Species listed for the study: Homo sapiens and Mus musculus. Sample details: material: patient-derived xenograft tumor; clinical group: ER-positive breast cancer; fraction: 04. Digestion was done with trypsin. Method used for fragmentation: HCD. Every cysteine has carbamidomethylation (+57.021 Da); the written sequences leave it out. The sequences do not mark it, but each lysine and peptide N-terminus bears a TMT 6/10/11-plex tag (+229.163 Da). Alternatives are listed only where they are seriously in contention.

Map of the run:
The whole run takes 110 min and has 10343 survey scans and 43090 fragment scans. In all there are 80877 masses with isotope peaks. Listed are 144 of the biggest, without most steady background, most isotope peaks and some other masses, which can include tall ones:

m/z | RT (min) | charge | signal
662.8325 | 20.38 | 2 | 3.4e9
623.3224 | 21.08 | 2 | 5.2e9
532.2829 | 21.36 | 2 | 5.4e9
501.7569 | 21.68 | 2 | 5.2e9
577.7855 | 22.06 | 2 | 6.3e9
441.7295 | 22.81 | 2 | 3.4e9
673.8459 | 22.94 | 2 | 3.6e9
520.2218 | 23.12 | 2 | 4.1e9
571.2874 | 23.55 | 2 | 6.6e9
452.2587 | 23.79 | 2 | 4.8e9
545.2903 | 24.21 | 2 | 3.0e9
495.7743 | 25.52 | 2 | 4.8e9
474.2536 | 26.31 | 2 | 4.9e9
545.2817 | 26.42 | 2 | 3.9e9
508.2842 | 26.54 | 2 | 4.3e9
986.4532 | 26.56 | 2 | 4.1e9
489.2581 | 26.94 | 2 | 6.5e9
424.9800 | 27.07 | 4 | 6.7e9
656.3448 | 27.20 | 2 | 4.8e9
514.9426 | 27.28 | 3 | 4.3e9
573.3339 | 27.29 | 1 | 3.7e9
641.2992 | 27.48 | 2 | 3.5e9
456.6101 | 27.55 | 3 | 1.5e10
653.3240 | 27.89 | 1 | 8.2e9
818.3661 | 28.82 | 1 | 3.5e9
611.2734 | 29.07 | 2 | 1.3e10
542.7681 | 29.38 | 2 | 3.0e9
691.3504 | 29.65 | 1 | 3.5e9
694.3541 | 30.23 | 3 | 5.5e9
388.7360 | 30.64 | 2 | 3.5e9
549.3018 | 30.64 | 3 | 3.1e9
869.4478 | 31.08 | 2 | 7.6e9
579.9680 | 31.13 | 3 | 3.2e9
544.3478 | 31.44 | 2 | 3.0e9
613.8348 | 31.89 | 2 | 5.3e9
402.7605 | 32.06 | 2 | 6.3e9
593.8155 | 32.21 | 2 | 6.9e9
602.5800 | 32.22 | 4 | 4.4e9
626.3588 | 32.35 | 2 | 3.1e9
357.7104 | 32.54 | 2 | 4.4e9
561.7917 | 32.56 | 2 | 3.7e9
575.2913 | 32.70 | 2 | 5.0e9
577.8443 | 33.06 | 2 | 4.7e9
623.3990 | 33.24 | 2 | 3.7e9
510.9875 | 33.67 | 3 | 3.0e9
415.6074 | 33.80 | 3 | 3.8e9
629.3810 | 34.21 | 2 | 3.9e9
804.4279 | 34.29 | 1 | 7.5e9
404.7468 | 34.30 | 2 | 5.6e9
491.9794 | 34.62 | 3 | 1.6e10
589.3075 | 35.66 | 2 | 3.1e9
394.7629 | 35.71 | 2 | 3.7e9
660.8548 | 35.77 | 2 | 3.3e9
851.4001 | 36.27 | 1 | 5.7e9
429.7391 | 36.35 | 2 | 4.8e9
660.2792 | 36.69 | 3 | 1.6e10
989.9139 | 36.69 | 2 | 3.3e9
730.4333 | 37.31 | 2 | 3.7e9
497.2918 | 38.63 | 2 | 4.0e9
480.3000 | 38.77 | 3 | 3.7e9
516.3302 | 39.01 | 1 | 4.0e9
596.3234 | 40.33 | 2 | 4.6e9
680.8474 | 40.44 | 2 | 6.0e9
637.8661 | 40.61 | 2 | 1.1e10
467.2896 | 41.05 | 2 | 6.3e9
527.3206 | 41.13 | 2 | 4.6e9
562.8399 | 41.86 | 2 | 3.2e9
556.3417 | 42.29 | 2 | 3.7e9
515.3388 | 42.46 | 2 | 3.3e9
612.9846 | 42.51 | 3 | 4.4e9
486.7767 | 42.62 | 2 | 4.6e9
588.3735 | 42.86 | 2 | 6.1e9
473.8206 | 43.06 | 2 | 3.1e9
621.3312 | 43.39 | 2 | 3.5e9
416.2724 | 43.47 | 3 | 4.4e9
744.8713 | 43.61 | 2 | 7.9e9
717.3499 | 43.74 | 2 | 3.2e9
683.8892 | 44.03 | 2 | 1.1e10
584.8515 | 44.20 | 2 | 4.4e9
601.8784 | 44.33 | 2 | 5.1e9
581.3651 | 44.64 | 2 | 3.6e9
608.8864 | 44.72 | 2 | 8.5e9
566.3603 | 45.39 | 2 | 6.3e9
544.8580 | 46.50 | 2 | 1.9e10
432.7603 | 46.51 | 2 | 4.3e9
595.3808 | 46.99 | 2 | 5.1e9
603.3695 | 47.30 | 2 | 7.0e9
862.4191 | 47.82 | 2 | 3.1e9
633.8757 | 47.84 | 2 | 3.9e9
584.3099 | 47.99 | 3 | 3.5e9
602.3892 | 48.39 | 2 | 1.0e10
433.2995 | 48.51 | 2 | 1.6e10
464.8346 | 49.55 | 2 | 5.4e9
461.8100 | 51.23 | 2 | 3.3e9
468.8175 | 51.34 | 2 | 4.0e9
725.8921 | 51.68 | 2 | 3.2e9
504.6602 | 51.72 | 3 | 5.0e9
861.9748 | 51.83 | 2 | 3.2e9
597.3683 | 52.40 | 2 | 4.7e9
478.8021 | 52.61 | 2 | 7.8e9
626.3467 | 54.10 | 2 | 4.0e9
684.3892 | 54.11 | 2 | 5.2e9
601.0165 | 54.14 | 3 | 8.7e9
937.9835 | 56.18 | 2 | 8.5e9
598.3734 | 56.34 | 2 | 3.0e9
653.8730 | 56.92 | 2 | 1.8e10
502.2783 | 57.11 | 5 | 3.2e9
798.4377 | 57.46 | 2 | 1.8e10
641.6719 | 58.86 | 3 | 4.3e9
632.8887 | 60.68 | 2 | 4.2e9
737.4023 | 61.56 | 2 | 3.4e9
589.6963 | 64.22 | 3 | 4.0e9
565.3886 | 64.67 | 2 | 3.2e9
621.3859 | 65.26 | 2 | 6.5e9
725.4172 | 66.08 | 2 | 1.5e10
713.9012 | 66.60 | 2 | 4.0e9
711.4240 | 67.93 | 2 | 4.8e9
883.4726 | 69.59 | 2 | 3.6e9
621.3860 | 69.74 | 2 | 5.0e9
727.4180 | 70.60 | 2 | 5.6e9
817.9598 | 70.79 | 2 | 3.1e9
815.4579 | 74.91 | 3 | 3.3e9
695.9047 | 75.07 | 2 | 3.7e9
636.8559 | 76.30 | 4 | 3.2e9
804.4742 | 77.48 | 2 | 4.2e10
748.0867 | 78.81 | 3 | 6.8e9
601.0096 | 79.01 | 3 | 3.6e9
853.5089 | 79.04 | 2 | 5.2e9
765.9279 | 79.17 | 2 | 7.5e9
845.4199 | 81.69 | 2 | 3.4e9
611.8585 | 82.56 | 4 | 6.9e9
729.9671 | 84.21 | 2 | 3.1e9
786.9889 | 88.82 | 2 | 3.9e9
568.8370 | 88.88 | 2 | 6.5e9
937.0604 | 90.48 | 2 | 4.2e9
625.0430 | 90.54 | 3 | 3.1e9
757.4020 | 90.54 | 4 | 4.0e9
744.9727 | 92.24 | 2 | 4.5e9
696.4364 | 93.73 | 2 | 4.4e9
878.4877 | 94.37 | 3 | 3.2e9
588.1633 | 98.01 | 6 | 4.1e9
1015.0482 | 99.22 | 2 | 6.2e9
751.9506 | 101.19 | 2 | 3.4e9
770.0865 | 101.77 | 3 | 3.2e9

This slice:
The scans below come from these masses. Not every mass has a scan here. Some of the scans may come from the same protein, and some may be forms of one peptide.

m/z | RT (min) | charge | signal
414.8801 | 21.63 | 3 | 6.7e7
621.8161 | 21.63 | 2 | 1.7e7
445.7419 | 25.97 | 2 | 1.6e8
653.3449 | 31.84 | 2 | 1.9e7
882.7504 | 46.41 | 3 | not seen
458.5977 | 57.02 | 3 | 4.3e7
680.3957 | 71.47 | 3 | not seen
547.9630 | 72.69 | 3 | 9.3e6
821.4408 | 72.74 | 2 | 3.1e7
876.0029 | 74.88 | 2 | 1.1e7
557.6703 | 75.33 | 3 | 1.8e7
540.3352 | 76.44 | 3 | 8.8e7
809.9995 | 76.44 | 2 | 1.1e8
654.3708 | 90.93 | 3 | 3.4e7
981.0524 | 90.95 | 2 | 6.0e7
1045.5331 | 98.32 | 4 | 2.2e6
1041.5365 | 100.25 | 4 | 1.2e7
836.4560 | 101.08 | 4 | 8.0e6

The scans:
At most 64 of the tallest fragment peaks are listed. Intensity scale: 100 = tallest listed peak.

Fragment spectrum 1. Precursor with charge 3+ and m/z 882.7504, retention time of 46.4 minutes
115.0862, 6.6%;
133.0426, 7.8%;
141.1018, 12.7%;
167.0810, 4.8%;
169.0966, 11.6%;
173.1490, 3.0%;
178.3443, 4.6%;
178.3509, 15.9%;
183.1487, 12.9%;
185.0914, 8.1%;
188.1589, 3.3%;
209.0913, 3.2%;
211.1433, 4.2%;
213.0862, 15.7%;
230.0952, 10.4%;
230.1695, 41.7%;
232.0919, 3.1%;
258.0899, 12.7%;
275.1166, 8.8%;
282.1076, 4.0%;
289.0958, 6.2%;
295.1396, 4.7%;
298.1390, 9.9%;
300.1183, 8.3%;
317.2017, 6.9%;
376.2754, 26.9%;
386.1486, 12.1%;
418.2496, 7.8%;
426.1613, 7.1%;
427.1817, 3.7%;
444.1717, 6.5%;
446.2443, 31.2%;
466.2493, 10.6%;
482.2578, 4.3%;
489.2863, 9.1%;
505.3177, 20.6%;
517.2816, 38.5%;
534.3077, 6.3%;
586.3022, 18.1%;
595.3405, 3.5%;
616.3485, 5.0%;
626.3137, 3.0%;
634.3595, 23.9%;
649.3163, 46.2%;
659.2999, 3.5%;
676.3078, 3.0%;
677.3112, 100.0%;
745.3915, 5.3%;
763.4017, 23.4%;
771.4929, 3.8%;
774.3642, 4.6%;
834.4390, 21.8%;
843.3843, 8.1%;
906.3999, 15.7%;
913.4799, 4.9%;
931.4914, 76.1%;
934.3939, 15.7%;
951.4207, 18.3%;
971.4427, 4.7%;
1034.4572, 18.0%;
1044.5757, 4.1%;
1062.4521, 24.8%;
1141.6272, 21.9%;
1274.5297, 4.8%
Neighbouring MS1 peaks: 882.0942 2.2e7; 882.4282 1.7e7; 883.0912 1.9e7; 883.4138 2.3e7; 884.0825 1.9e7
Proposed peptides: {"SEACPCQPDSGSPLPAEEEK": "confident, 99%"}
Protein: Protein scribble homolog (SCRIB, Q14160, Homo sapiens)
Fragment ions:
115.0862, 6.6% "unassigned";
133.0426, 7.8% "Imm-C(cam)";
141.1018, 12.7% "int PA-CO";
167.0810, 4.8% "int SP-H2O";
169.0966, 11.6% "int PA";
173.1490, 3.0% "unassigned";
178.3443, 4.6% "unassigned";
178.3509, 15.9% "unassigned";
183.1487, 12.9% "int PL-CO";
185.0914, 8.1% "int SP";
188.1589, 3.3% "unassigned";
209.0913, 3.2% "unassigned";
211.1433, 4.2% "int PL";
213.0862, 15.7% "int PD";
230.0952, 10.4% "int CP-CO";
230.1695, 41.7% "whole tag";
232.0919, 3.1% "int SGS";
258.0899, 12.7% "int CP";
275.1166, 8.8% "unassigned";
282.1076, 4.0% "int PDS-H2O";
289.0958, 6.2% "int CQ";
295.1396, 4.7% "unassigned";
298.1390, 9.9% "int PAE";
300.1183, 8.3% "int PDS";
317.2017, 6.9% "b1+";
376.2754, 26.9% "y1+";
386.1486, 12.1% "int PCQ";
418.2496, 7.8% "a2+";
426.1613, 7.1% "unassigned";
427.1817, 3.7% "int PAEE";
444.1717, 6.5% "int PDSGS";
446.2443, 31.2% "b2+";
466.2493, 10.6% "y6++";
482.2578, 4.3% "unassigned";
489.2863, 9.1% "a3+";
505.3177, 20.6% "y2+";
517.2816, 38.5% "b3+";
534.3077, 6.3% "unassigned";
586.3022, 18.1% "unassigned";
595.3405, 3.5% "unassigned";
616.3485, 5.0% "y3-H2O+";
626.3137, 3.0% "unassigned";
634.3595, 23.9% "y3+";
649.3163, 46.2% "a4+";
659.2999, 3.5% "b4-H2O+";
676.3078, 3.0% "unassigned";
677.3112, 100.0% "b4+";
745.3915, 5.3% "y4-H2O+";
763.4017, 23.4% "y4+";
771.4929, 3.8% "unassigned";
774.3642, 4.6% "b5+";
834.4390, 21.8% "y5+";
843.3843, 8.1% "unassigned";
906.3999, 15.7% "a6+";
913.4799, 4.9% "y6-H2O+";
931.4914, 76.1% "y6+";
934.3939, 15.7% "b6+";
951.4207, 18.3% "unassigned";
971.4427, 4.7% "unassigned";
1034.4572, 18.0% "a7+";
1044.5757, 4.1% "y7+";
1062.4521, 24.8% "b7+";
1141.6272, 21.9% "y8+";
1274.5297, 4.8% "b9+"

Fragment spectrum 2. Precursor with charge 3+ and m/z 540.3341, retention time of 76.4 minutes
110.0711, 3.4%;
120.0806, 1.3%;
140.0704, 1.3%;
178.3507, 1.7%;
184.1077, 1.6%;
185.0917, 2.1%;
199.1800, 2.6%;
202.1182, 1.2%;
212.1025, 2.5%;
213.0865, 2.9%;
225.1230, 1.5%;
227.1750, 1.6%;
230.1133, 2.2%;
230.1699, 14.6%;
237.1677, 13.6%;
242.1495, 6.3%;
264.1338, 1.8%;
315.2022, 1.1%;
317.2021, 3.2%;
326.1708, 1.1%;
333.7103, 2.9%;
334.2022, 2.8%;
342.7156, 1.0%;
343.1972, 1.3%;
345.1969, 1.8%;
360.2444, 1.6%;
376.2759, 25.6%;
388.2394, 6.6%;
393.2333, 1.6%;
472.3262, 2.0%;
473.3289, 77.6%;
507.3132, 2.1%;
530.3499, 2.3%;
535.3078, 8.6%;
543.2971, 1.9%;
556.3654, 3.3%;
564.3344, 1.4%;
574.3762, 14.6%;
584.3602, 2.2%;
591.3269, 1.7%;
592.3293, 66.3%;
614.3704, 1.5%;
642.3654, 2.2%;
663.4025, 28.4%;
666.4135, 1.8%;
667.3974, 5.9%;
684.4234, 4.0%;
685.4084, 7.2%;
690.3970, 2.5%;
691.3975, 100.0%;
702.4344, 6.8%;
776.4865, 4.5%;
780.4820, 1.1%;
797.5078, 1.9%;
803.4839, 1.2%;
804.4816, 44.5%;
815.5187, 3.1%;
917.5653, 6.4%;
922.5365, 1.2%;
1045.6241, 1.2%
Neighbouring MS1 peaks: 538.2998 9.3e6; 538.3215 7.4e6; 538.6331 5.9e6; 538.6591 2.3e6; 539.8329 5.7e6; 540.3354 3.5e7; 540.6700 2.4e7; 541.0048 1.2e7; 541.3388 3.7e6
Proposed peptides: {"SAFGVILQTPK": "confident, 99%"}
Protein: Splicing factor 3B subunit 4 (SF3B4, Q15427, Homo sapiens)
Fragment ions:
110.0711, 3.4% "unassigned";
120.0806, 1.3% "Imm-F";
140.0704, 1.3% "unassigned";
178.3507, 1.7% "unassigned";
184.1077, 1.6% "unassigned";
185.0917, 2.1% "unassigned";
199.1800, 2.6% "int IL-CO";
202.1182, 1.2% "int QT-CO";
212.1025, 2.5% "int QT-H2O";
213.0865, 2.9% "unassigned";
225.1230, 1.5% "unassigned";
227.1750, 1.6% "int IL";
230.1133, 2.2% "int QT";
230.1699, 14.6% "whole tag";
237.1677, 13.6% "y2++";
242.1495, 6.3% "int LQ";
264.1338, 1.8% "unassigned";
315.2022, 1.1% "unassigned";
317.2021, 3.2% "b1+";
326.1708, 1.1% "unassigned";
333.7103, 2.9% "unassigned";
334.2022, 2.8% "unassigned";
342.7156, 1.0% "y4-H2O++";
343.1972, 1.3% "int LQT";
345.1969, 1.8% "unassigned";
360.2444, 1.6% "a2+";
376.2759, 25.6% "y1+";
388.2394, 6.6% "b2+";
393.2333, 1.6% "unassigned";
472.3262, 2.0% "unassigned";
473.3289, 77.6% "y2+";
507.3132, 2.1% "a3+";
530.3499, 2.3% "unassigned";
535.3078, 8.6% "b3+";
543.2971, 1.9% "unassigned";
556.3654, 3.3% "y3-H2O+";
564.3344, 1.4% "a4+";
574.3762, 14.6% "y3+";
584.3602, 2.2% "unassigned";
591.3269, 1.7% "unassigned";
592.3293, 66.3% "b4+";
614.3704, 1.5% "unassigned";
642.3654, 2.2% "unassigned";
663.4025, 28.4% "a5+";
666.4135, 1.8% "unassigned";
667.3974, 5.9% "unassigned";
684.4234, 4.0% "y4-H2O+";
685.4084, 7.2% "y4-NH3+";
690.3970, 2.5% "unassigned";
691.3975, 100.0% "b5+";
702.4344, 6.8% "y4+";
776.4865, 4.5% "a6+";
780.4820, 1.1% "unassigned";
797.5078, 1.9% "y5-H2O+";
803.4839, 1.2% "unassigned";
804.4816, 44.5% "b6+";
815.5187, 3.1% "y5+";
917.5653, 6.4% "b7+";
922.5365, 1.2% "unassigned";
1045.6241, 1.2% "b8+"

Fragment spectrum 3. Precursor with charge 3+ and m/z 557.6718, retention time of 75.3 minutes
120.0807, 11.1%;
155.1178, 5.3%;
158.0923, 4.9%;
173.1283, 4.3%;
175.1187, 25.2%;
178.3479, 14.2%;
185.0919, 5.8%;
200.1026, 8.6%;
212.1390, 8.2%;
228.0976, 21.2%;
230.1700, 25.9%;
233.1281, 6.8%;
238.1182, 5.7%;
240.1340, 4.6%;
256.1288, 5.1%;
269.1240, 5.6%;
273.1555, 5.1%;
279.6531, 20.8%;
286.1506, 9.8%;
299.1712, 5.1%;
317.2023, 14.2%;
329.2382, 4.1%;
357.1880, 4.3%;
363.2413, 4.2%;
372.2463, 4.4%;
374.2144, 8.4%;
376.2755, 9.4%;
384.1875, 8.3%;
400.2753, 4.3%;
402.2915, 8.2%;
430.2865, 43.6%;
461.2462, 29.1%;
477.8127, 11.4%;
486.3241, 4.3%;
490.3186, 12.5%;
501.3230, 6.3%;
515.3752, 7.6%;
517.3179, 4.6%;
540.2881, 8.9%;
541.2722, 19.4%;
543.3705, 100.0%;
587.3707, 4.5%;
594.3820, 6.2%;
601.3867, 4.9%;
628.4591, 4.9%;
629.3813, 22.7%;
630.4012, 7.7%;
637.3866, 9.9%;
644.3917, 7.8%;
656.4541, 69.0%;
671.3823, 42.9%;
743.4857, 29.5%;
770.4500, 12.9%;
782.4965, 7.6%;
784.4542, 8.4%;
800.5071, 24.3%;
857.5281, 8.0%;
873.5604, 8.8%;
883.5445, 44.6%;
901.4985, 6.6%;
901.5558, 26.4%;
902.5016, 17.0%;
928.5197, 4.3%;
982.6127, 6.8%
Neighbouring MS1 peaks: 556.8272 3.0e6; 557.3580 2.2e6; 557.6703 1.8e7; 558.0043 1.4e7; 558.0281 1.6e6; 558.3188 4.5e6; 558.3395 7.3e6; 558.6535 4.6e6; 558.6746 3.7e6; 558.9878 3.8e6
Proposed peptides: {"SIILSGTVLPSAQR": "tentative, 50%", "SILLSGTVLPSAQR": "tentative, 50%"}
Protein: Galectin-9B (LGALS9B, Q3B8N2, Homo sapiens) (or a close relative)
Fragment ions, taking the likeliest candidate:
120.0807, 11.1% "unassigned";
155.1178, 5.3% "unassigned";
158.0923, 4.9% "y1-NH3+";
173.1283, 4.3% "unassigned";
175.1187, 25.2% "y1+";
178.3479, 14.2% "unassigned";
185.0919, 5.8% "int PS";
200.1026, 8.6% "int AQ";
212.1390, 8.2% "unassigned";
228.0976, 21.2% "unassigned";
230.1700, 25.9% "whole tag";
233.1281, 6.8% "unassigned";
238.1182, 5.7% "int PSA-H2O";
240.1340, 4.6% "unassigned";
256.1288, 5.1% "int PSA";
269.1240, 5.6% "unassigned";
273.1555, 5.1% "unassigned";
279.6531, 20.8% "y5++";
286.1506, 9.8% "y2-NH3+";
299.1712, 5.1% "unassigned";
317.2023, 14.2% "b1+";
329.2382, 4.1% "unassigned";
357.1880, 4.3% "y3-NH3+";
363.2413, 4.2% "unassigned";
372.2463, 4.4% "unassigned";
374.2144, 8.4% "y3+";
376.2755, 9.4% "unassigned";
384.1875, 8.3% "int PSAQ";
400.2753, 4.3% "unassigned";
402.2915, 8.2% "a2+";
430.2865, 43.6% "b2+";
461.2462, 29.1% "y4+";
477.8127, 11.4% "unassigned";
486.3241, 4.3% "unassigned";
490.3186, 12.5% "unassigned";
501.3230, 6.3% "unassigned";
515.3752, 7.6% "a3+";
517.3179, 4.6% "unassigned";
540.2881, 8.9% "y5-H2O+";
541.2722, 19.4% "y5-NH3+";
543.3705, 100.0% "b3+";
587.3707, 4.5% "unassigned";
594.3820, 6.2% "unassigned";
601.3867, 4.9% "unassigned";
628.4591, 4.9% "a4+";
629.3813, 22.7% "unassigned";
630.4012, 7.7% "unassigned";
637.3866, 9.9% "unassigned";
644.3917, 7.8% "unassigned";
656.4541, 69.0% "b4+";
671.3823, 42.9% "y6+";
743.4857, 29.5% "b5+";
770.4500, 12.9% "y7+";
782.4965, 7.6% "b6-H2O+";
784.4542, 8.4% "unassigned";
800.5071, 24.3% "b6+";
857.5281, 8.0% "unassigned";
873.5604, 8.8% "a7+";
883.5445, 44.6% "b7-H2O+";
901.4985, 6.6% "unassigned";
901.5558, 26.4% "b7+";
902.5016, 17.0% "unassigned";
928.5197, 4.3% "y9+";
982.6127, 6.8% "b8-H2O+"

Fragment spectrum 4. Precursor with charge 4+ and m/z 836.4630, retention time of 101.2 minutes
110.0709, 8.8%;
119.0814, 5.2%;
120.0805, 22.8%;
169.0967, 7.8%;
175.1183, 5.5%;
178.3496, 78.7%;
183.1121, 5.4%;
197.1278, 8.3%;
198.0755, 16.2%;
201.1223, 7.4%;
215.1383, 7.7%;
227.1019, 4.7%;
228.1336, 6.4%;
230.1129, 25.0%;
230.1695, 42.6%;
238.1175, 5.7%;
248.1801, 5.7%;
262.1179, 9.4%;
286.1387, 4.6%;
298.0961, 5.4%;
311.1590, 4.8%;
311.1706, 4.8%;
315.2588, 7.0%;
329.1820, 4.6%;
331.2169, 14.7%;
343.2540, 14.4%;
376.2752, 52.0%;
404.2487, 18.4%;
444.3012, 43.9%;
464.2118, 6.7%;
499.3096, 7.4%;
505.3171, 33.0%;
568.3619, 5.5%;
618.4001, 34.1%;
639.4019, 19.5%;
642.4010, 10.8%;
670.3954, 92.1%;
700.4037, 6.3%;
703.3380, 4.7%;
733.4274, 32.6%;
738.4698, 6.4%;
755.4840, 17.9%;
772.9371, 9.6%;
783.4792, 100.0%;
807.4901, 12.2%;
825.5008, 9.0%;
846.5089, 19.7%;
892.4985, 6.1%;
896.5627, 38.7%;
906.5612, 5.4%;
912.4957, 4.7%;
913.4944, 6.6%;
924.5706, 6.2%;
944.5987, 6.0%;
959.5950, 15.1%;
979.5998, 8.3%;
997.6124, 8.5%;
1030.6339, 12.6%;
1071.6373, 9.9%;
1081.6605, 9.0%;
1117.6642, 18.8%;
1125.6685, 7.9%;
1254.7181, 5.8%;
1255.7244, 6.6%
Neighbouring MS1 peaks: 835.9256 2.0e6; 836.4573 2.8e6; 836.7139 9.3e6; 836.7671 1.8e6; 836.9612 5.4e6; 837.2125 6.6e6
Proposed peptides: {"TLPELITQFNLTQVTCHSALLDLEK": "confident, 99%"}
Protein: Nondiscriminating glutamyl-tRNA synthetase EARS2, mitochondrial (EARS2, Q5JPH6, Homo sapiens)
Fragment ions:
110.0709, 8.8% "Imm-H";
119.0814, 5.2% "unassigned";
120.0805, 22.8% "Imm-F";
169.0967, 7.8% "unassigned";
175.1183, 5.5% "unassigned";
178.3496, 78.7% "unassigned";
183.1121, 5.4% "int VT-H2O";
197.1278, 8.3% "int IT-H2O";
198.0755, 16.2% "unassigned";
201.1223, 7.4% "int VT";
215.1383, 7.7% "int IT";
227.1019, 4.7% "int PE";
228.1336, 6.4% "int NL";
230.1129, 25.0% "int TQ";
230.1695, 42.6% "whole tag";
238.1175, 5.7% "unassigned";
248.1801, 5.7% "unassigned";
262.1179, 9.4% "int FN";
286.1387, 4.6% "unassigned";
298.0961, 5.4% "int CH";
311.1590, 4.8% "unassigned";
311.1706, 4.8% "int NLT-H2O";
315.2588, 7.0% "unassigned";
329.1820, 4.6% "int NLT";
331.2169, 14.7% "b1+";
343.2540, 14.4% "unassigned";
376.2752, 52.0% "y1+";
404.2487, 18.4% "unassigned";
444.3012, 43.9% "b2+";
464.2118, 6.7% "unassigned";
499.3096, 7.4% "unassigned";
505.3171, 33.0% "y2+";
568.3619, 5.5% "unassigned";
618.4001, 34.1% "y3+";
639.4019, 19.5% "unassigned";
642.4010, 10.8% "a4+";
670.3954, 92.1% "b4+";
700.4037, 6.3% "unassigned";
703.3380, 4.7% "unassigned";
733.4274, 32.6% "y4+";
738.4698, 6.4% "unassigned";
755.4840, 17.9% "a5+";
772.9371, 9.6% "unassigned";
783.4792, 100.0% "b5+";
807.4901, 12.2% "unassigned";
825.5008, 9.0% "unassigned";
846.5089, 19.7% "y5+";
892.4985, 6.1% "unassigned";
896.5627, 38.7% "b6+";
906.5612, 5.4% "unassigned";
912.4957, 4.7% "unassigned";
913.4944, 6.6% "unassigned";
924.5706, 6.2% "unassigned";
944.5987, 6.0% "unassigned";
959.5950, 15.1% "y6+";
979.5998, 8.3% "b7-H2O+";
997.6124, 8.5% "b7+";
1030.6339, 12.6% "y7+";
1071.6373, 9.9% "unassigned";
1081.6605, 9.0% "unassigned";
1117.6642, 18.8% "y8+";
1125.6685, 7.9% "b8+";
1254.7181, 5.8% "y9+";
1255.7244, 6.6% "y9+ isotope"

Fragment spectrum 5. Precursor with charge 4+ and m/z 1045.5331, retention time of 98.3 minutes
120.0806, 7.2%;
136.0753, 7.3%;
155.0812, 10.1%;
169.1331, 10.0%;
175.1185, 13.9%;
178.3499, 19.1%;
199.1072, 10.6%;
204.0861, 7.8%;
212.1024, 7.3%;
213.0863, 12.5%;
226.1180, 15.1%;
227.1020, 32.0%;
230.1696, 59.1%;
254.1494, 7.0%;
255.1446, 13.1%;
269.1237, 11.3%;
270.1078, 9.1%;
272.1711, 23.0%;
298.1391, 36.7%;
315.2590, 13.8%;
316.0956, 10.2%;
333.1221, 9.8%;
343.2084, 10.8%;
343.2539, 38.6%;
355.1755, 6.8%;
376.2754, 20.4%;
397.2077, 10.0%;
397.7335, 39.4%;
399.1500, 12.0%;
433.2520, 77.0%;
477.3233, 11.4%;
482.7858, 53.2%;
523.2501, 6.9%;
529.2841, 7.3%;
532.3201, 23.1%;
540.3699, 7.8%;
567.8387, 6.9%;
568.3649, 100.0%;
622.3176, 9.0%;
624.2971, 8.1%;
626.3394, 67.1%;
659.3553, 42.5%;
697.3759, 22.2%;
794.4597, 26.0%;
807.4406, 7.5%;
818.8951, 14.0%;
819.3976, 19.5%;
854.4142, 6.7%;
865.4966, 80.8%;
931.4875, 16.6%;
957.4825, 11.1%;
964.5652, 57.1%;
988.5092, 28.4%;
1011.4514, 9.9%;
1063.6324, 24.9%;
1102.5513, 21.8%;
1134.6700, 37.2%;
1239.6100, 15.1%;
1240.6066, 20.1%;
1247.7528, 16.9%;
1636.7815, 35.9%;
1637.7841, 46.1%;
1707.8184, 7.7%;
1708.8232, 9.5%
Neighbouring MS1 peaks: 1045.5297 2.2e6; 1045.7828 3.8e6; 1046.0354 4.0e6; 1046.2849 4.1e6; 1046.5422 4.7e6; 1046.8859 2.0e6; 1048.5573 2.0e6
Proposed peptides: {"LPQPEAVVALLQGM(+15.99)QPDGEGPVAPGGWHNGPHAPWAPR": "confident, 99%"}
Protein: Protein scribble homolog (SCRIB, Q14160, Homo sapiens)
Fragment ions:
120.0806, 7.2% "unassigned";
136.0753, 7.3% "unassigned";
155.0812, 10.1% "int GP";
169.1331, 10.0% "unassigned";
175.1185, 13.9% "y1+";
178.3499, 19.1% "unassigned";
199.1072, 10.6% "int PE-CO";
204.0861, 7.8% "unassigned";
212.1024, 7.3% "int PGG";
213.0863, 12.5% "int PD";
226.1180, 15.1% "int PQ";
227.1020, 32.0% "int PE";
230.1696, 59.1% "whole tag";
254.1494, 7.0% "int GPV";
255.1446, 13.1% "y2-NH3+";
269.1237, 11.3% "int NGP";
270.1078, 9.1% "int PDG";
272.1711, 23.0% "y2+";
298.1391, 36.7% "int PEA";
315.2590, 13.8% "a1+";
316.0956, 10.2% "unassigned";
333.1221, 9.8% "int QGM(+15.99)";
343.2084, 10.8% "y3+";
343.2539, 38.6% "b1+";
355.1755, 6.8% "int APW";
376.2754, 20.4% "unassigned";
397.2077, 10.0% "int PEAV";
397.7335, 39.4% "unassigned";
399.1500, 12.0% "int PDGE";
433.2520, 77.0% "unassigned";
477.3233, 11.4% "unassigned";
482.7858, 53.2% "unassigned";
523.2501, 6.9% "int PQPEA";
529.2841, 7.3% "y4+";
532.3201, 23.1% "unassigned";
540.3699, 7.8% "a3+";
567.8387, 6.9% "unassigned";
568.3649, 100.0% "b3+";
622.3176, 9.0% "int PQPEAV";
624.2971, 8.1% "unassigned";
626.3394, 67.1% "y5+";
659.3553, 42.5% "unassigned";
697.3759, 22.2% "y6+";
794.4597, 26.0% "b5+";
807.4406, 7.5% "unassigned";
818.8951, 14.0% "y15++";
819.3976, 19.5% "y15++ isotope";
854.4142, 6.7% "y16++";
865.4966, 80.8% "b6+";
931.4875, 16.6% "y8+";
957.4825, 11.1% "unassigned";
964.5652, 57.1% "b7+";
988.5092, 28.4% "y9+";
1011.4514, 9.9% "unassigned";
1063.6324, 24.9% "b8+";
1102.5513, 21.8% "y10+";
1134.6700, 37.2% "b9+";
1239.6100, 15.1% "y11+";
1240.6066, 20.1% "y11+ isotope";
1247.7528, 16.9% "b10+";
1636.7815, 35.9% "y15+";
1637.7841, 46.1% "y15+ isotope";
1707.8184, 7.7% "y16+";
1708.8232, 9.5% "y16+ isotope"

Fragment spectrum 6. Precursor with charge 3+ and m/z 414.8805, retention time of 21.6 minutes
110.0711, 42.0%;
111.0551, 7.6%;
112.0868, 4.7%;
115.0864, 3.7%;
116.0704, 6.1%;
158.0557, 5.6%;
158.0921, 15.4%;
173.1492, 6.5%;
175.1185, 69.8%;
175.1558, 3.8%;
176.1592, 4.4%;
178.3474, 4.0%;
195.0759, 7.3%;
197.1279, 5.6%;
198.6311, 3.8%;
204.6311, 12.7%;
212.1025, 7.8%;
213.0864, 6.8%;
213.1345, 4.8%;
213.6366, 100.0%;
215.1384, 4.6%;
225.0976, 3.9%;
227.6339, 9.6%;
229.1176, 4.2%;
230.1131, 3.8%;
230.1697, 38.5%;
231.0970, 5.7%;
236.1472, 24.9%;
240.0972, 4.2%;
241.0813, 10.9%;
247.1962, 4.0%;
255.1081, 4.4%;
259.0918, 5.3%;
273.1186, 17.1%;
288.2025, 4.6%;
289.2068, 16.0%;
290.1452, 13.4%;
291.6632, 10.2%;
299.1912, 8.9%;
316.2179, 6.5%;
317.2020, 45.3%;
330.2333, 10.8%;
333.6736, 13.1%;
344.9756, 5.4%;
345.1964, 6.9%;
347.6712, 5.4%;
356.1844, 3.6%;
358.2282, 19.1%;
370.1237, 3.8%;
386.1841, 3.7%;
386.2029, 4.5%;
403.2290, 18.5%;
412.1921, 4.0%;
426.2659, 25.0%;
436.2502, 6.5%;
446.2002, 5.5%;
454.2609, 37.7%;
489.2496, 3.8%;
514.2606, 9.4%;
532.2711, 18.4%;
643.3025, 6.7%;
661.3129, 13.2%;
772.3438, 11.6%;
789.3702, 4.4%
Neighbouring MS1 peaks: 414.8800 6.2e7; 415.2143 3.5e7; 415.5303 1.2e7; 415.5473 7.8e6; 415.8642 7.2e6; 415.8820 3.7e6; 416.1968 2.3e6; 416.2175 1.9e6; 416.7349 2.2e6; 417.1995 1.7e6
Proposed peptides: {"SHQEELDR": "confident, 99%"}
Protein: FK506-binding protein 15 (Fkbp15, Q6P9Q6, Mus musculus)
Fragment ions:
110.0711, 42.0% "Imm-H";
111.0551, 7.6% "unassigned";
112.0868, 4.7% "Imm-R-NH3";
115.0864, 3.7% "unassigned";
116.0704, 6.1% "unassigned";
158.0557, 5.6% "unassigned";
158.0921, 15.4% "y1-NH3+";
173.1492, 6.5% "unassigned";
175.1185, 69.8% "y1+";
175.1558, 3.8% "unassigned";
176.1592, 4.4% "unassigned";
178.3474, 4.0% "unassigned";
195.0759, 7.3% "unassigned";
197.1279, 5.6% "unassigned";
198.6311, 3.8% "unassigned";
204.6311, 12.7% "unassigned";
212.1025, 7.8% "unassigned";
213.0864, 6.8% "unassigned";
213.1345, 4.8% "unassigned";
213.6366, 100.0% "unassigned";
215.1384, 4.6% "unassigned";
225.0976, 3.9% "unassigned";
227.6339, 9.6% "b2++";
229.1176, 4.2% "int LD";
230.1131, 3.8% "unassigned";
230.1697, 38.5% "whole tag";
231.0970, 5.7% "int EE-CO";
236.1472, 24.9% "unassigned";
240.0972, 4.2% "unassigned";
241.0813, 10.9% "int EE-H2O";
247.1962, 4.0% "unassigned";
255.1081, 4.4% "unassigned";
259.0918, 5.3% "int EE";
273.1186, 17.1% "y2-NH3+";
288.2025, 4.6% "unassigned";
289.2068, 16.0% "a1+";
290.1452, 13.4% "y2+";
291.6632, 10.2% "b3++";
299.1912, 8.9% "unassigned";
316.2179, 6.5% "unassigned";
317.2020, 45.3% "b1+";
330.2333, 10.8% "unassigned";
333.6736, 13.1% "unassigned";
344.9756, 5.4% "unassigned";
345.1964, 6.9% "unassigned";
347.6712, 5.4% "b4-NH3++";
356.1844, 3.6% "b4++";
358.2282, 19.1% "unassigned";
370.1237, 3.8% "unassigned";
386.1841, 3.7% "y6-H2O++";
386.2029, 4.5% "y3-NH3+";
403.2290, 18.5% "y3+";
412.1921, 4.0% "b5-NH3++";
426.2659, 25.0% "a2+";
436.2502, 6.5% "b2-H2O+";
446.2002, 5.5% "unassigned";
454.2609, 37.7% "b2+";
489.2496, 3.8% "unassigned";
514.2606, 9.4% "y4-H2O+";
532.2711, 18.4% "y4+";
643.3025, 6.7% "y5-H2O+";
661.3129, 13.2% "y5+";
772.3438, 11.6% "y6-NH3+";
789.3702, 4.4% "y6+"

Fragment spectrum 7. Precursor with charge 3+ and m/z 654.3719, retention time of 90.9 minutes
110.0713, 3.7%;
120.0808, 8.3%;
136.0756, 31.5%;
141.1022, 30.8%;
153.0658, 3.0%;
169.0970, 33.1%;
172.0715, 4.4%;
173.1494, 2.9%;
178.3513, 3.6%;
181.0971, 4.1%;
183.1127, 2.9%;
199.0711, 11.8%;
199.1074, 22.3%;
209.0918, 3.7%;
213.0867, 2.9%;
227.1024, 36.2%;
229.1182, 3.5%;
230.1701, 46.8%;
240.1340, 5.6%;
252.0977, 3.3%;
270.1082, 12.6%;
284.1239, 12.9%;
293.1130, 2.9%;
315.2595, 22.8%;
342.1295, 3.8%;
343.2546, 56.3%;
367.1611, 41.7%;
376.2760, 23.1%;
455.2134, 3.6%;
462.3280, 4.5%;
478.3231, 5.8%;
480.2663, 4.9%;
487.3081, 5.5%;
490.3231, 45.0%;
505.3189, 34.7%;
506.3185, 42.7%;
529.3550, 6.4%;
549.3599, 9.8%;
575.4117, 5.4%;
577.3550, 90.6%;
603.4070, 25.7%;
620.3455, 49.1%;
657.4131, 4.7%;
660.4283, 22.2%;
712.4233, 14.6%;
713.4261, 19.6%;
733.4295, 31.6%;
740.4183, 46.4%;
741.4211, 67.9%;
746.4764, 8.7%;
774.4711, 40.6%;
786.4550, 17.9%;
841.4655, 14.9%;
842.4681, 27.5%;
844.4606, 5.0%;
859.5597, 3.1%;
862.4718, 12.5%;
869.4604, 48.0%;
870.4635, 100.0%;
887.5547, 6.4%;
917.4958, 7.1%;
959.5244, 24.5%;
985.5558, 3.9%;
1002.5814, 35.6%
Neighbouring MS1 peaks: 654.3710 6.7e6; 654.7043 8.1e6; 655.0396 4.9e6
Proposed peptides: {"IFIGNLDPEIDEK": "confident, 99%"}
Protein: Splicing factor 3B subunit 4 (SF3B4, Q15427, Homo sapiens)
Fragment ions:
110.0713, 3.7% "unassigned";
120.0808, 8.3% "Imm-F";
136.0756, 31.5% "unassigned";
141.1022, 30.8% "unassigned";
153.0658, 3.0% "unassigned";
169.0970, 33.1% "unassigned";
172.0715, 4.4% "unassigned";
173.1494, 2.9% "unassigned";
178.3513, 3.6% "unassigned";
181.0971, 4.1% "unassigned";
183.1127, 2.9% "unassigned";
199.0711, 11.8% "unassigned";
199.1074, 22.3% "unassigned";
209.0918, 3.7% "unassigned";
213.0867, 2.9% "unassigned";
227.1024, 36.2% "unassigned";
229.1182, 3.5% "unassigned";
230.1701, 46.8% "whole tag";
240.1340, 5.6% "unassigned";
252.0977, 3.3% "unassigned";
270.1082, 12.6% "unassigned";
284.1239, 12.9% "unassigned";
293.1130, 2.9% "unassigned";
315.2595, 22.8% "a1+";
342.1295, 3.8% "int DPE";
343.2546, 56.3% "b1+";
367.1611, 41.7% "unassigned";
376.2760, 23.1% "y1+";
455.2134, 3.6% "int LDPE";
462.3280, 4.5% "a2+";
478.3231, 5.8% "unassigned";
480.2663, 4.9% "y6++";
487.3081, 5.5% "y2-H2O+";
490.3231, 45.0% "b2+";
505.3189, 34.7% "y2+";
506.3185, 42.7% "unassigned";
529.3550, 6.4% "unassigned";
549.3599, 9.8% "unassigned";
575.4117, 5.4% "a3+";
577.3550, 90.6% "unassigned";
603.4070, 25.7% "b3+";
620.3455, 49.1% "y3+";
657.4131, 4.7% "unassigned";
660.4283, 22.2% "b4+";
712.4233, 14.6% "unassigned";
713.4261, 19.6% "unassigned";
733.4295, 31.6% "y4+";
740.4183, 46.4% "unassigned";
741.4211, 67.9% "unassigned";
746.4764, 8.7% "a5+";
774.4711, 40.6% "b5+";
786.4550, 17.9% "unassigned";
841.4655, 14.9% "unassigned";
842.4681, 27.5% "unassigned";
844.4606, 5.0% "y5-H2O+";
859.5597, 3.1% "a6+";
862.4718, 12.5% "y5+";
869.4604, 48.0% "unassigned";
870.4635, 100.0% "unassigned";
887.5547, 6.4% "b6+";
917.4958, 7.1% "unassigned";
959.5244, 24.5% "y6+";
985.5558, 3.9% "b7-NH3+";
1002.5814, 35.6% "b7+"

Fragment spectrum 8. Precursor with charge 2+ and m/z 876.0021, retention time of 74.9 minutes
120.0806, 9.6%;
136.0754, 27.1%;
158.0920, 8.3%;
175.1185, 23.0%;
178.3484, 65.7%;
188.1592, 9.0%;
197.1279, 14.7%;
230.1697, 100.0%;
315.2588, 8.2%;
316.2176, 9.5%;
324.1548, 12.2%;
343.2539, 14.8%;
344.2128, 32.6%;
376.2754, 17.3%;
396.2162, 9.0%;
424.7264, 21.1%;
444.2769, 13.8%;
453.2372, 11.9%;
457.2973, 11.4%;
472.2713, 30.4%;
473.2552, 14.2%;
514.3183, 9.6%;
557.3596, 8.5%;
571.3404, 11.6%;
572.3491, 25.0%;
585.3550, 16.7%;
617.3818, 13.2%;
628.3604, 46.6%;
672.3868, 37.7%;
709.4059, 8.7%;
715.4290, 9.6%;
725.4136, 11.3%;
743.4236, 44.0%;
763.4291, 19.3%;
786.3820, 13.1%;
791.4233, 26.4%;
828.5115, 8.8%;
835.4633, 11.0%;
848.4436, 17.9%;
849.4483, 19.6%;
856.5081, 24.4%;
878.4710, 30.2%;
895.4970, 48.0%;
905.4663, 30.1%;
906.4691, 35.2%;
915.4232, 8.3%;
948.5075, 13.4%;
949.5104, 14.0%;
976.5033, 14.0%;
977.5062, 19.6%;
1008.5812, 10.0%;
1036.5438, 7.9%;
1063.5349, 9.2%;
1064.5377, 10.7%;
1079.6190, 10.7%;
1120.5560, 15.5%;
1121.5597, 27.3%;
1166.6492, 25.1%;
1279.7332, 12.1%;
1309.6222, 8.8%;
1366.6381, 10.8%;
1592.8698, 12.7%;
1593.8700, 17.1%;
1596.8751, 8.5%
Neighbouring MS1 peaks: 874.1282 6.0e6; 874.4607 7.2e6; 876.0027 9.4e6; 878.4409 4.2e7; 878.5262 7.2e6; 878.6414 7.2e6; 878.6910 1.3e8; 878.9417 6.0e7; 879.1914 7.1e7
Proposed peptides: {"NQLSALPPELGNLR": "confident, 99%"}
Protein: Protein scribble homolog (SCRIB, Q14160, Homo sapiens)
Fragment ions:
120.0806, 9.6% "unassigned";
136.0754, 27.1% "unassigned";
158.0920, 8.3% "y1-NH3+";
175.1185, 23.0% "y1+";
178.3484, 65.7% "unassigned";
188.1592, 9.0% "unassigned";
197.1279, 14.7% "unassigned";
230.1697, 100.0% "whole tag";
315.2588, 8.2% "unassigned";
316.2176, 9.5% "a1+";
324.1548, 12.2% "int PPE";
343.2539, 14.8% "unassigned";
344.2128, 32.6% "b1+";
376.2754, 17.3% "unassigned";
396.2162, 9.0% "unassigned";
424.7264, 21.1% "unassigned";
444.2769, 13.8% "a2+";
453.2372, 11.9% "unassigned";
457.2973, 11.4% "unassigned";
472.2713, 30.4% "b2+";
473.2552, 14.2% "unassigned";
514.3183, 9.6% "unassigned";
557.3596, 8.5% "a3+";
571.3404, 11.6% "unassigned";
572.3491, 25.0% "y5+";
585.3550, 16.7% "b3+";
617.3818, 13.2% "unassigned";
628.3604, 46.6% "unassigned";
672.3868, 37.7% "b4+";
709.4059, 8.7% "unassigned";
715.4290, 9.6% "a5+";
725.4136, 11.3% "b5-H2O+";
743.4236, 44.0% "b5+";
763.4291, 19.3% "unassigned";
786.3820, 13.1% "unassigned";
791.4233, 26.4% "unassigned";
828.5115, 8.8% "a6+";
835.4633, 11.0% "unassigned";
848.4436, 17.9% "unassigned";
849.4483, 19.6% "unassigned";
856.5081, 24.4% "b6+";
878.4710, 30.2% "y8-NH3+";
895.4970, 48.0% "y8+";
905.4663, 30.1% "unassigned";
906.4691, 35.2% "unassigned";
915.4232, 8.3% "unassigned";
948.5075, 13.4% "unassigned";
949.5104, 14.0% "unassigned";
976.5033, 14.0% "unassigned";
977.5062, 19.6% "unassigned";
1008.5812, 10.0% "y9+";
1036.5438, 7.9% "unassigned";
1063.5349, 9.2% "unassigned";
1064.5377, 10.7% "unassigned";
1079.6190, 10.7% "y10+";
1120.5560, 15.5% "unassigned";
1121.5597, 27.3% "unassigned";
1166.6492, 25.1% "y11+";
1279.7332, 12.1% "y12+";
1309.6222, 8.8% "unassigned";
1366.6381, 10.8% "unassigned";
1592.8698, 12.7% "unassigned";
1593.8700, 17.1% "unassigned";
1596.8751, 8.5% "unassigned"

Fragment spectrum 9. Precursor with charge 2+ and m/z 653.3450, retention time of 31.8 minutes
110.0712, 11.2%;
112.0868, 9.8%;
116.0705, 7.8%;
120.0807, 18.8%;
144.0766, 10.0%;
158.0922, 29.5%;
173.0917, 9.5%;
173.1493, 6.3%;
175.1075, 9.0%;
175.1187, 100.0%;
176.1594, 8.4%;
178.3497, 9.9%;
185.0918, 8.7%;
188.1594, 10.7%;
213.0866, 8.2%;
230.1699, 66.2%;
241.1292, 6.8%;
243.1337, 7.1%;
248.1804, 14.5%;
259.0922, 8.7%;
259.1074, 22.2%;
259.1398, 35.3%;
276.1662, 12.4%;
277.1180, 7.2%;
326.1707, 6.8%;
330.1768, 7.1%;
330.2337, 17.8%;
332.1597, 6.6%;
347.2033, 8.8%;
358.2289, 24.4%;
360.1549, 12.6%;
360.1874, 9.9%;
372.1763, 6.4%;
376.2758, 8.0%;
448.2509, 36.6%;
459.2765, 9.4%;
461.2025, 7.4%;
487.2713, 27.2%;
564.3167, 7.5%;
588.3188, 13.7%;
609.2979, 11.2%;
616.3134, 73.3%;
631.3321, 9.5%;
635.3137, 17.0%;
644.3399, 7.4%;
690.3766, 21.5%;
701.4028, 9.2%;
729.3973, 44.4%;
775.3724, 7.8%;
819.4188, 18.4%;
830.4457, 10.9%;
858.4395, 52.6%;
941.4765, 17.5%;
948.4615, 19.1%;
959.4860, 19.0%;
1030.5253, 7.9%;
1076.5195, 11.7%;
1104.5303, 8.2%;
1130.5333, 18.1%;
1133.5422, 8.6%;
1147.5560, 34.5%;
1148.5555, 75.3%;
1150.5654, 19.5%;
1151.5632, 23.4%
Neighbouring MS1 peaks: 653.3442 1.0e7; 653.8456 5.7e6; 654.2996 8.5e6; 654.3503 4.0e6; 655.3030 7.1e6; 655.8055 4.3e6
Proposed peptides: {"QEELETATR": "confident, 99%"}
Protein: Glycerol-3-phosphate dehydrogenase, mitochondrial (Gpd2, Q64521, Mus musculus)
Fragment ions:
110.0712, 11.2% "unassigned";
112.0868, 9.8% "Imm-R-NH3";
116.0705, 7.8% "unassigned";
120.0807, 18.8% "unassigned";
144.0766, 10.0% "unassigned";
158.0922, 29.5% "y1-NH3+";
173.0917, 9.5% "int TA";
173.1493, 6.3% "unassigned";
175.1075, 9.0% "unassigned";
175.1187, 100.0% "y1+";
176.1594, 8.4% "unassigned";
178.3497, 9.9% "unassigned";
185.0918, 8.7% "unassigned";
188.1594, 10.7% "unassigned";
213.0866, 8.2% "unassigned";
230.1699, 66.2% "whole tag";
241.1292, 6.8% "unassigned";
243.1337, 7.1% "int EL";
248.1804, 14.5% "unassigned";
259.0922, 8.7% "int EE";
259.1074, 22.2% "unassigned";
259.1398, 35.3% "y2-NH3+";
276.1662, 12.4% "y2+";
277.1180, 7.2% "unassigned";
326.1707, 6.8% "unassigned";
330.1768, 7.1% "y3-NH3+";
330.2337, 17.8% "a1+";
332.1597, 6.6% "unassigned";
347.2033, 8.8% "y3+";
358.2289, 24.4% "b1+";
360.1549, 12.6% "unassigned";
360.1874, 9.9% "unassigned";
372.1763, 6.4% "int EEL";
376.2758, 8.0% "unassigned";
448.2509, 36.6% "y4+";
459.2765, 9.4% "a2+";
461.2025, 7.4% "unassigned";
487.2713, 27.2% "b2+";
564.3167, 7.5% "unassigned";
588.3188, 13.7% "a3+";
609.2979, 11.2% "unassigned";
616.3134, 73.3% "b3+";
631.3321, 9.5% "unassigned";
635.3137, 17.0% "unassigned";
644.3399, 7.4% "p-H2O++";
690.3766, 21.5% "y6+";
701.4028, 9.2% "a4+";
729.3973, 44.4% "b4+";
775.3724, 7.8% "unassigned";
819.4188, 18.4% "y7+";
830.4457, 10.9% "a5+";
858.4395, 52.6% "b5+";
941.4765, 17.5% "b6-H2O+";
948.4615, 19.1% "y8+";
959.4860, 19.0% "b6+";
1030.5253, 7.9% "b7+";
1076.5195, 11.7% "unassigned";
1104.5303, 8.2% "unassigned";
1130.5333, 18.1% "unassigned";
1133.5422, 8.6% "unassigned";
1147.5560, 34.5% "unassigned";
1148.5555, 75.3% "unassigned";
1150.5654, 19.5% "unassigned";
1151.5632, 23.4% "unassigned"

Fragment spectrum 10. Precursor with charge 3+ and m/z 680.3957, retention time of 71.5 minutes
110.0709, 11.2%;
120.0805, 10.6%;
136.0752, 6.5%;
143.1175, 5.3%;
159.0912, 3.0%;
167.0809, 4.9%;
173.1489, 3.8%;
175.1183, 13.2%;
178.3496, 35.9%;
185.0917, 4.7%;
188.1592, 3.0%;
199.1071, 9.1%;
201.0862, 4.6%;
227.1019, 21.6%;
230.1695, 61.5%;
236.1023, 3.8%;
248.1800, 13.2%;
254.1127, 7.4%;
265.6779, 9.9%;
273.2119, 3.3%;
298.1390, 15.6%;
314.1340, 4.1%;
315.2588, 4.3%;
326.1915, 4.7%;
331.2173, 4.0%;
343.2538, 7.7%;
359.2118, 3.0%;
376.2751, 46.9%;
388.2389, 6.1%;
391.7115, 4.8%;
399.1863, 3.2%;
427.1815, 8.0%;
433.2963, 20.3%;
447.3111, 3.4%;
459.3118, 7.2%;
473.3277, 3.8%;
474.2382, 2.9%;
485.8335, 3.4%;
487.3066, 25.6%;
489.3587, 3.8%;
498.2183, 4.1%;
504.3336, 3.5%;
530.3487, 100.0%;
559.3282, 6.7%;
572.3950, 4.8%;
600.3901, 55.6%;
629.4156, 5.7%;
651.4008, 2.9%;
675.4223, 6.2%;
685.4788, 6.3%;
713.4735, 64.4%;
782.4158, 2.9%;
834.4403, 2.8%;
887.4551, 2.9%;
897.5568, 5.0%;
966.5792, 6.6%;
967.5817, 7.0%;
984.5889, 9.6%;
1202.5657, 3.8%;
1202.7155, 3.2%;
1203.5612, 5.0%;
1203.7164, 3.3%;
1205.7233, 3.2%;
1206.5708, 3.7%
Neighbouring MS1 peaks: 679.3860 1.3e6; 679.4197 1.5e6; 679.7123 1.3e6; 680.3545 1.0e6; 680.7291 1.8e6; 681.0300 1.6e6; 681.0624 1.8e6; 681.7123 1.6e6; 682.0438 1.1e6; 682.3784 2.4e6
Proposed peptides: {"TGVLLPSSPEAEVPGK": "confident, 99%"}
Protein: NUAK family SNF1-like kinase 1 (NUAK1, O60285, Homo sapiens)
Fragment ions:
110.0709, 11.2% "unassigned";
120.0805, 10.6% "unassigned";
136.0752, 6.5% "unassigned";
143.1175, 5.3% "unassigned";
159.0912, 3.0% "unassigned";
167.0809, 4.9% "int PS-H2O";
173.1489, 3.8% "unassigned";
175.1183, 13.2% "unassigned";
178.3496, 35.9% "unassigned";
185.0917, 4.7% "int PS";
188.1592, 3.0% "unassigned";
199.1071, 9.1% "int PE-CO";
201.0862, 4.6% "int EA";
227.1019, 21.6% "int PE";
230.1695, 61.5% "whole tag";
236.1023, 3.8% "unassigned";
248.1800, 13.2% "unassigned";
254.1127, 7.4% "unassigned";
265.6779, 9.9% "y3++";
273.2119, 3.3% "unassigned";
298.1390, 15.6% "int PEA";
314.1340, 4.1% "int SPE";
315.2588, 4.3% "unassigned";
326.1915, 4.7% "unassigned";
331.2173, 4.0% "b1+";
343.2538, 7.7% "unassigned";
359.2118, 3.0% "unassigned";
376.2751, 46.9% "y1+";
388.2389, 6.1% "b2+";
391.7115, 4.8% "unassigned";
399.1863, 3.2% "unassigned";
427.1815, 8.0% "int PEAE";
433.2963, 20.3% "y2+";
447.3111, 3.4% "unassigned";
459.3118, 7.2% "a3+";
473.3277, 3.8% "unassigned";
474.2382, 2.9% "unassigned";
485.8335, 3.4% "unassigned";
487.3066, 25.6% "b3+";
489.3587, 3.8% "unassigned";
498.2183, 4.1% "int PSSPE";
504.3336, 3.5% "unassigned";
530.3487, 100.0% "y3+";
559.3282, 6.7% "unassigned";
572.3950, 4.8% "a4+";
600.3901, 55.6% "b4+";
629.4156, 5.7% "y4+";
651.4008, 2.9% "unassigned";
675.4223, 6.2% "unassigned";
685.4788, 6.3% "a5+";
713.4735, 64.4% "b5+";
782.4158, 2.9% "unassigned";
834.4403, 2.8% "unassigned";
887.4551, 2.9% "unassigned";
897.5568, 5.0% "b7+";
966.5792, 6.6% "b8-H2O+";
967.5817, 7.0% "b8-H2O+ isotope";
984.5889, 9.6% "b8+";
1202.5657, 3.8% "unassigned";
1202.7155, 3.2% "unassigned";
1203.5612, 5.0% "unassigned";
1203.7164, 3.3% "unassigned";
1205.7233, 3.2% "unassigned";
1206.5708, 3.7% "unassigned"

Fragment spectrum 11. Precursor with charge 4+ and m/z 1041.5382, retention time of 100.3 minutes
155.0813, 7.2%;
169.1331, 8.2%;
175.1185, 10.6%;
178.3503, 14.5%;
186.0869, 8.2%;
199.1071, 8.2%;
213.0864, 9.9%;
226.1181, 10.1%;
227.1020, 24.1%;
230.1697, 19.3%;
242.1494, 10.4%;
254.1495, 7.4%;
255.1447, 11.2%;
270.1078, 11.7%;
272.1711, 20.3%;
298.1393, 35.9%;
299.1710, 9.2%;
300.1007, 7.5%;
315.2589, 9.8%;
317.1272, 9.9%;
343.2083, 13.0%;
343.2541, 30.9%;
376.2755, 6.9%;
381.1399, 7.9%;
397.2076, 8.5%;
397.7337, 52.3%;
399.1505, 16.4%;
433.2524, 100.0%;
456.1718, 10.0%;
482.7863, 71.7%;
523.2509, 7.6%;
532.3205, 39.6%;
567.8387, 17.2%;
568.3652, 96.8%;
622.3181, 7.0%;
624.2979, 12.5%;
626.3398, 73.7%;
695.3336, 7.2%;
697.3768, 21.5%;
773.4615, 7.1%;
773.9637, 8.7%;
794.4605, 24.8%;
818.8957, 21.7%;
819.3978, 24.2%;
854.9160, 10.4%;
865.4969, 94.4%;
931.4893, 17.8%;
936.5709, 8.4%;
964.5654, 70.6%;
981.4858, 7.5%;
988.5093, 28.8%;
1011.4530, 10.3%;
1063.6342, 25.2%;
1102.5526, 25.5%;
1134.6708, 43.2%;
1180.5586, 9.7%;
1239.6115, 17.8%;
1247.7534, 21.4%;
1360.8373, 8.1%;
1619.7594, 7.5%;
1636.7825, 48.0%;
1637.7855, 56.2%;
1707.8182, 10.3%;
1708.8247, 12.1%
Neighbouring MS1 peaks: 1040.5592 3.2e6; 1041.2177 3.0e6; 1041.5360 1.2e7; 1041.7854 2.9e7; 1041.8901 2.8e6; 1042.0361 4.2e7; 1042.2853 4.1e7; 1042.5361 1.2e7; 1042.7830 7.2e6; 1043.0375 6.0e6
Compared with scan 5, this peptide measures about 15.98 Da lighter. Shared peaks include scan 5's y6+, y8+, y9+, y10+, y11+, y15+, y15++ and y16+.
Proposed peptides: {"LPQPEAVVALLQGMQPDGEGPVAPGGWHNGPHAPWAPR": "confident, 99%"}
Protein: Protein scribble homolog (SCRIB, Q14160, Homo sapiens)
Fragment ions:
155.0813, 7.2% "int GP";
169.1331, 8.2% "unassigned";
175.1185, 10.6% "y1+";
178.3503, 14.5% "unassigned";
186.0869, 8.2% "int QG";
199.1071, 8.2% "int PE-CO";
213.0864, 9.9% "int PD";
226.1181, 10.1% "int PQ";
227.1020, 24.1% "int PE";
230.1697, 19.3% "whole tag";
242.1494, 10.4% "int LQ";
254.1495, 7.4% "int GPV";
255.1447, 11.2% "y2-NH3+";
270.1078, 11.7% "int PDG";
272.1711, 20.3% "y2+";
298.1393, 35.9% "int PEA";
299.1710, 9.2% "int LQG";
300.1007, 7.5% "unassigned";
315.2589, 9.8% "a1+";
317.1272, 9.9% "int QGM";
343.2083, 13.0% "y3+";
343.2541, 30.9% "b1+";
376.2755, 6.9% "unassigned";
381.1399, 7.9% "unassigned";
397.2076, 8.5% "int PEAV";
397.7337, 52.3% "unassigned";
399.1505, 16.4% "int PDGE";
433.2524, 100.0% "unassigned";
456.1718, 10.0% "int PDGEG";
482.7863, 71.7% "unassigned";
523.2509, 7.6% "int PQPEA";
532.3205, 39.6% "unassigned";
567.8387, 17.2% "unassigned";
568.3652, 96.8% "b3+";
622.3181, 7.0% "int PQPEAV";
624.2979, 12.5% "unassigned";
626.3398, 73.7% "y5+";
695.3336, 7.2% "unassigned";
697.3768, 21.5% "y6+";
773.4615, 7.1% "unassigned";
773.9637, 8.7% "unassigned";
794.4605, 24.8% "b5+";
818.8957, 21.7% "y15++";
819.3978, 24.2% "y15++ isotope";
854.9160, 10.4% "unassigned";
865.4969, 94.4% "b6+";
931.4893, 17.8% "y8+";
936.5709, 8.4% "a7+";
964.5654, 70.6% "b7+";
981.4858, 7.5% "unassigned";
988.5093, 28.8% "y9+";
1011.4530, 10.3% "unassigned";
1063.6342, 25.2% "b8+";
1102.5526, 25.5% "y10+";
1134.6708, 43.2% "b9+";
1180.5586, 9.7% "unassigned";
1239.6115, 17.8% "y11+";
1247.7534, 21.4% "b10+";
1360.8373, 8.1% "b11+";
1619.7594, 7.5% "y15-NH3+";
1636.7825, 48.0% "y15+";
1637.7855, 56.2% "y15+ isotope";
1707.8182, 10.3% "y16+";
1708.8247, 12.1% "y16+ isotope"

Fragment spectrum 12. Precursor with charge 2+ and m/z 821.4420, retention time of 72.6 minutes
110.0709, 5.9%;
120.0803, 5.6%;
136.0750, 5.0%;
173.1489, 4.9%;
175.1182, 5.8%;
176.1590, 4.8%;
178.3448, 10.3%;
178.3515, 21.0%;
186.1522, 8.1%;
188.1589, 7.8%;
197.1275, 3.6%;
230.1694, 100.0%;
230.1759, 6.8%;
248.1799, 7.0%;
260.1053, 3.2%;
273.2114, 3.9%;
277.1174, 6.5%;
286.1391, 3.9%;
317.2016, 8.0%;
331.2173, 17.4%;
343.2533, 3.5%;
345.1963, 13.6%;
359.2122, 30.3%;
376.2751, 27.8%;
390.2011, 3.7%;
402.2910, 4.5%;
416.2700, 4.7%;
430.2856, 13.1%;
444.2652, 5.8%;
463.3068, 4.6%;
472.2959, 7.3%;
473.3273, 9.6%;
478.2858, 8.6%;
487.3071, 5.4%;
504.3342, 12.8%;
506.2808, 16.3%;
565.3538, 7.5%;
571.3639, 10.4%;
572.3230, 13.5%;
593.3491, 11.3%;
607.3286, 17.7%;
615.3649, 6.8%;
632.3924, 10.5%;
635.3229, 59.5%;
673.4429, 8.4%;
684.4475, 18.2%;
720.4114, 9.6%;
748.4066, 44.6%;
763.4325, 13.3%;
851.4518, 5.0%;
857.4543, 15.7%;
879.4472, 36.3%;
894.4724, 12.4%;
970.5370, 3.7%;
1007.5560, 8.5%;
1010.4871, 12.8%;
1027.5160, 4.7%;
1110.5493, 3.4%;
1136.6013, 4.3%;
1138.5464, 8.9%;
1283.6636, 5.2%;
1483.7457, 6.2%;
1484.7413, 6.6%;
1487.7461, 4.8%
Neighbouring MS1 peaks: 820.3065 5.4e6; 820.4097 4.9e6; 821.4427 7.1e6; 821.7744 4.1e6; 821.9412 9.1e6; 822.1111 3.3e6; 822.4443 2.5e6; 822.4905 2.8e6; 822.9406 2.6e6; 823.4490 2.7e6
Proposed peptides: {"EFELMMQQK": "confident, 99%"}
Protein: Guanylate-binding protein 2 (Gbp2, Q9Z0E6, Mus musculus)
Fragment ions:
110.0709, 5.9% "unassigned";
120.0803, 5.6% "Imm-F";
136.0750, 5.0% "unassigned";
173.1489, 4.9% "unassigned";
175.1182, 5.8% "unassigned";
176.1590, 4.8% "unassigned";
178.3448, 10.3% "unassigned";
178.3515, 21.0% "unassigned";
186.1522, 8.1% "unassigned";
188.1589, 7.8% "unassigned";
197.1275, 3.6% "unassigned";
230.1694, 100.0% "whole tag";
230.1759, 6.8% "unassigned";
248.1799, 7.0% "unassigned";
260.1053, 3.2% "int MQ";
273.2114, 3.9% "unassigned";
277.1174, 6.5% "int FE";
286.1391, 3.9% "unassigned";
317.2016, 8.0% "unassigned";
331.2173, 17.4% "a1+";
343.2533, 3.5% "unassigned";
345.1963, 13.6% "unassigned";
359.2122, 30.3% "b1+";
376.2751, 27.8% "y1+";
390.2011, 3.7% "int FEL";
402.2910, 4.5% "unassigned";
416.2700, 4.7% "unassigned";
430.2856, 13.1% "unassigned";
444.2652, 5.8% "unassigned";
463.3068, 4.6% "unassigned";
472.2959, 7.3% "unassigned";
473.3273, 9.6% "unassigned";
478.2858, 8.6% "a2+";
487.3071, 5.4% "y2-NH3+";
504.3342, 12.8% "y2+";
506.2808, 16.3% "b2+";
565.3538, 7.5% "unassigned";
571.3639, 10.4% "unassigned";
572.3230, 13.5% "unassigned";
593.3491, 11.3% "unassigned";
607.3286, 17.7% "a3+";
615.3649, 6.8% "y3-NH3+";
632.3924, 10.5% "y3+";
635.3229, 59.5% "b3+";
673.4429, 8.4% "unassigned";
684.4475, 18.2% "unassigned";
720.4114, 9.6% "a4+";
748.4066, 44.6% "b4+";
763.4325, 13.3% "y4+";
851.4518, 5.0% "a5+";
857.4543, 15.7% "unassigned";
879.4472, 36.3% "b5+";
894.4724, 12.4% "y5+";
970.5370, 3.7% "unassigned";
1007.5560, 8.5% "y6+";
1010.4871, 12.8% "b6+";
1027.5160, 4.7% "unassigned";
1110.5493, 3.4% "a7+";
1136.6013, 4.3% "y7+";
1138.5464, 8.9% "b7+";
1283.6636, 5.2% "y8+";
1483.7457, 6.2% "unassigned";
1484.7413, 6.6% "unassigned";
1487.7461, 4.8% "unassigned"

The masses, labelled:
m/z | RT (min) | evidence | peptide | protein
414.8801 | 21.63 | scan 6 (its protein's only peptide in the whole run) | SHQEELDR | Fkbp15 (rests on one peptide)
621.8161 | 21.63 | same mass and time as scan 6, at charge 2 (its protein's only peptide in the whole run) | SHQEELDR | Fkbp15 (rests on one peptide)
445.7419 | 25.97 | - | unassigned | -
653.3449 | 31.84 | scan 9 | QEELETATR | Gpd2
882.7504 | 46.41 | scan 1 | SEACPCQPDSGSPLPAEEEK | SCRIB
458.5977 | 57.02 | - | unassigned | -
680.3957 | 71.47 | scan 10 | TGVLLPSSPEAEVPGK | NUAK1
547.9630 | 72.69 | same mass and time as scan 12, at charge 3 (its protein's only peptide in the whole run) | EFELMMQQK | Gbp2 (rests on one peptide)
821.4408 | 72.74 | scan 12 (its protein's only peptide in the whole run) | EFELMMQQK | Gbp2 (rests on one peptide)
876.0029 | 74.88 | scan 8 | NQLSALPPELGNLR | SCRIB
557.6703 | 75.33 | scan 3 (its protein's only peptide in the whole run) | SIILSGTVLPSAQR (I or L uncertain) | LGALS9B (or a close relative) (rests on one peptide)
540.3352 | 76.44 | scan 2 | SAFGVILQTPK | SF3B4
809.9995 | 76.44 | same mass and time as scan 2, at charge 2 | SAFGVILQTPK | SF3B4
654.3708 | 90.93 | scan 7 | IFIGNLDPEIDEK | SF3B4
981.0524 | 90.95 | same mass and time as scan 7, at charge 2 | IFIGNLDPEIDEK | SF3B4
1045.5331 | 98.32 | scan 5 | LPQPEAVVALLQGM(+15.99)QPDGEGPVAPGGWHNGPHAPWAPR | SCRIB
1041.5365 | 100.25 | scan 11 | LPQPEAVVALLQGMQPDGEGPVAPGGWHNGPHAPWAPR | SCRIB
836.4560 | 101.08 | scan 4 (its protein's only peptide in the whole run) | TLPELITQFNLTQVTCHSALLDLEK | EARS2 (rests on one peptide)

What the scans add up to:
- Scans 1, 5, 8 and 11: 3 peptides of Protein scribble homolog (SCRIB, Q14160, Homo sapiens). These scans cover residues 207-220, 493-512 and 619-656 of its 1655 residues.
- Scans 2 and 7: 2 peptides of Splicing factor 3B subunit 4 (SF3B4, Q15427, Homo sapiens). These scans cover residues 102-114 and 121-131 of its 424 residues.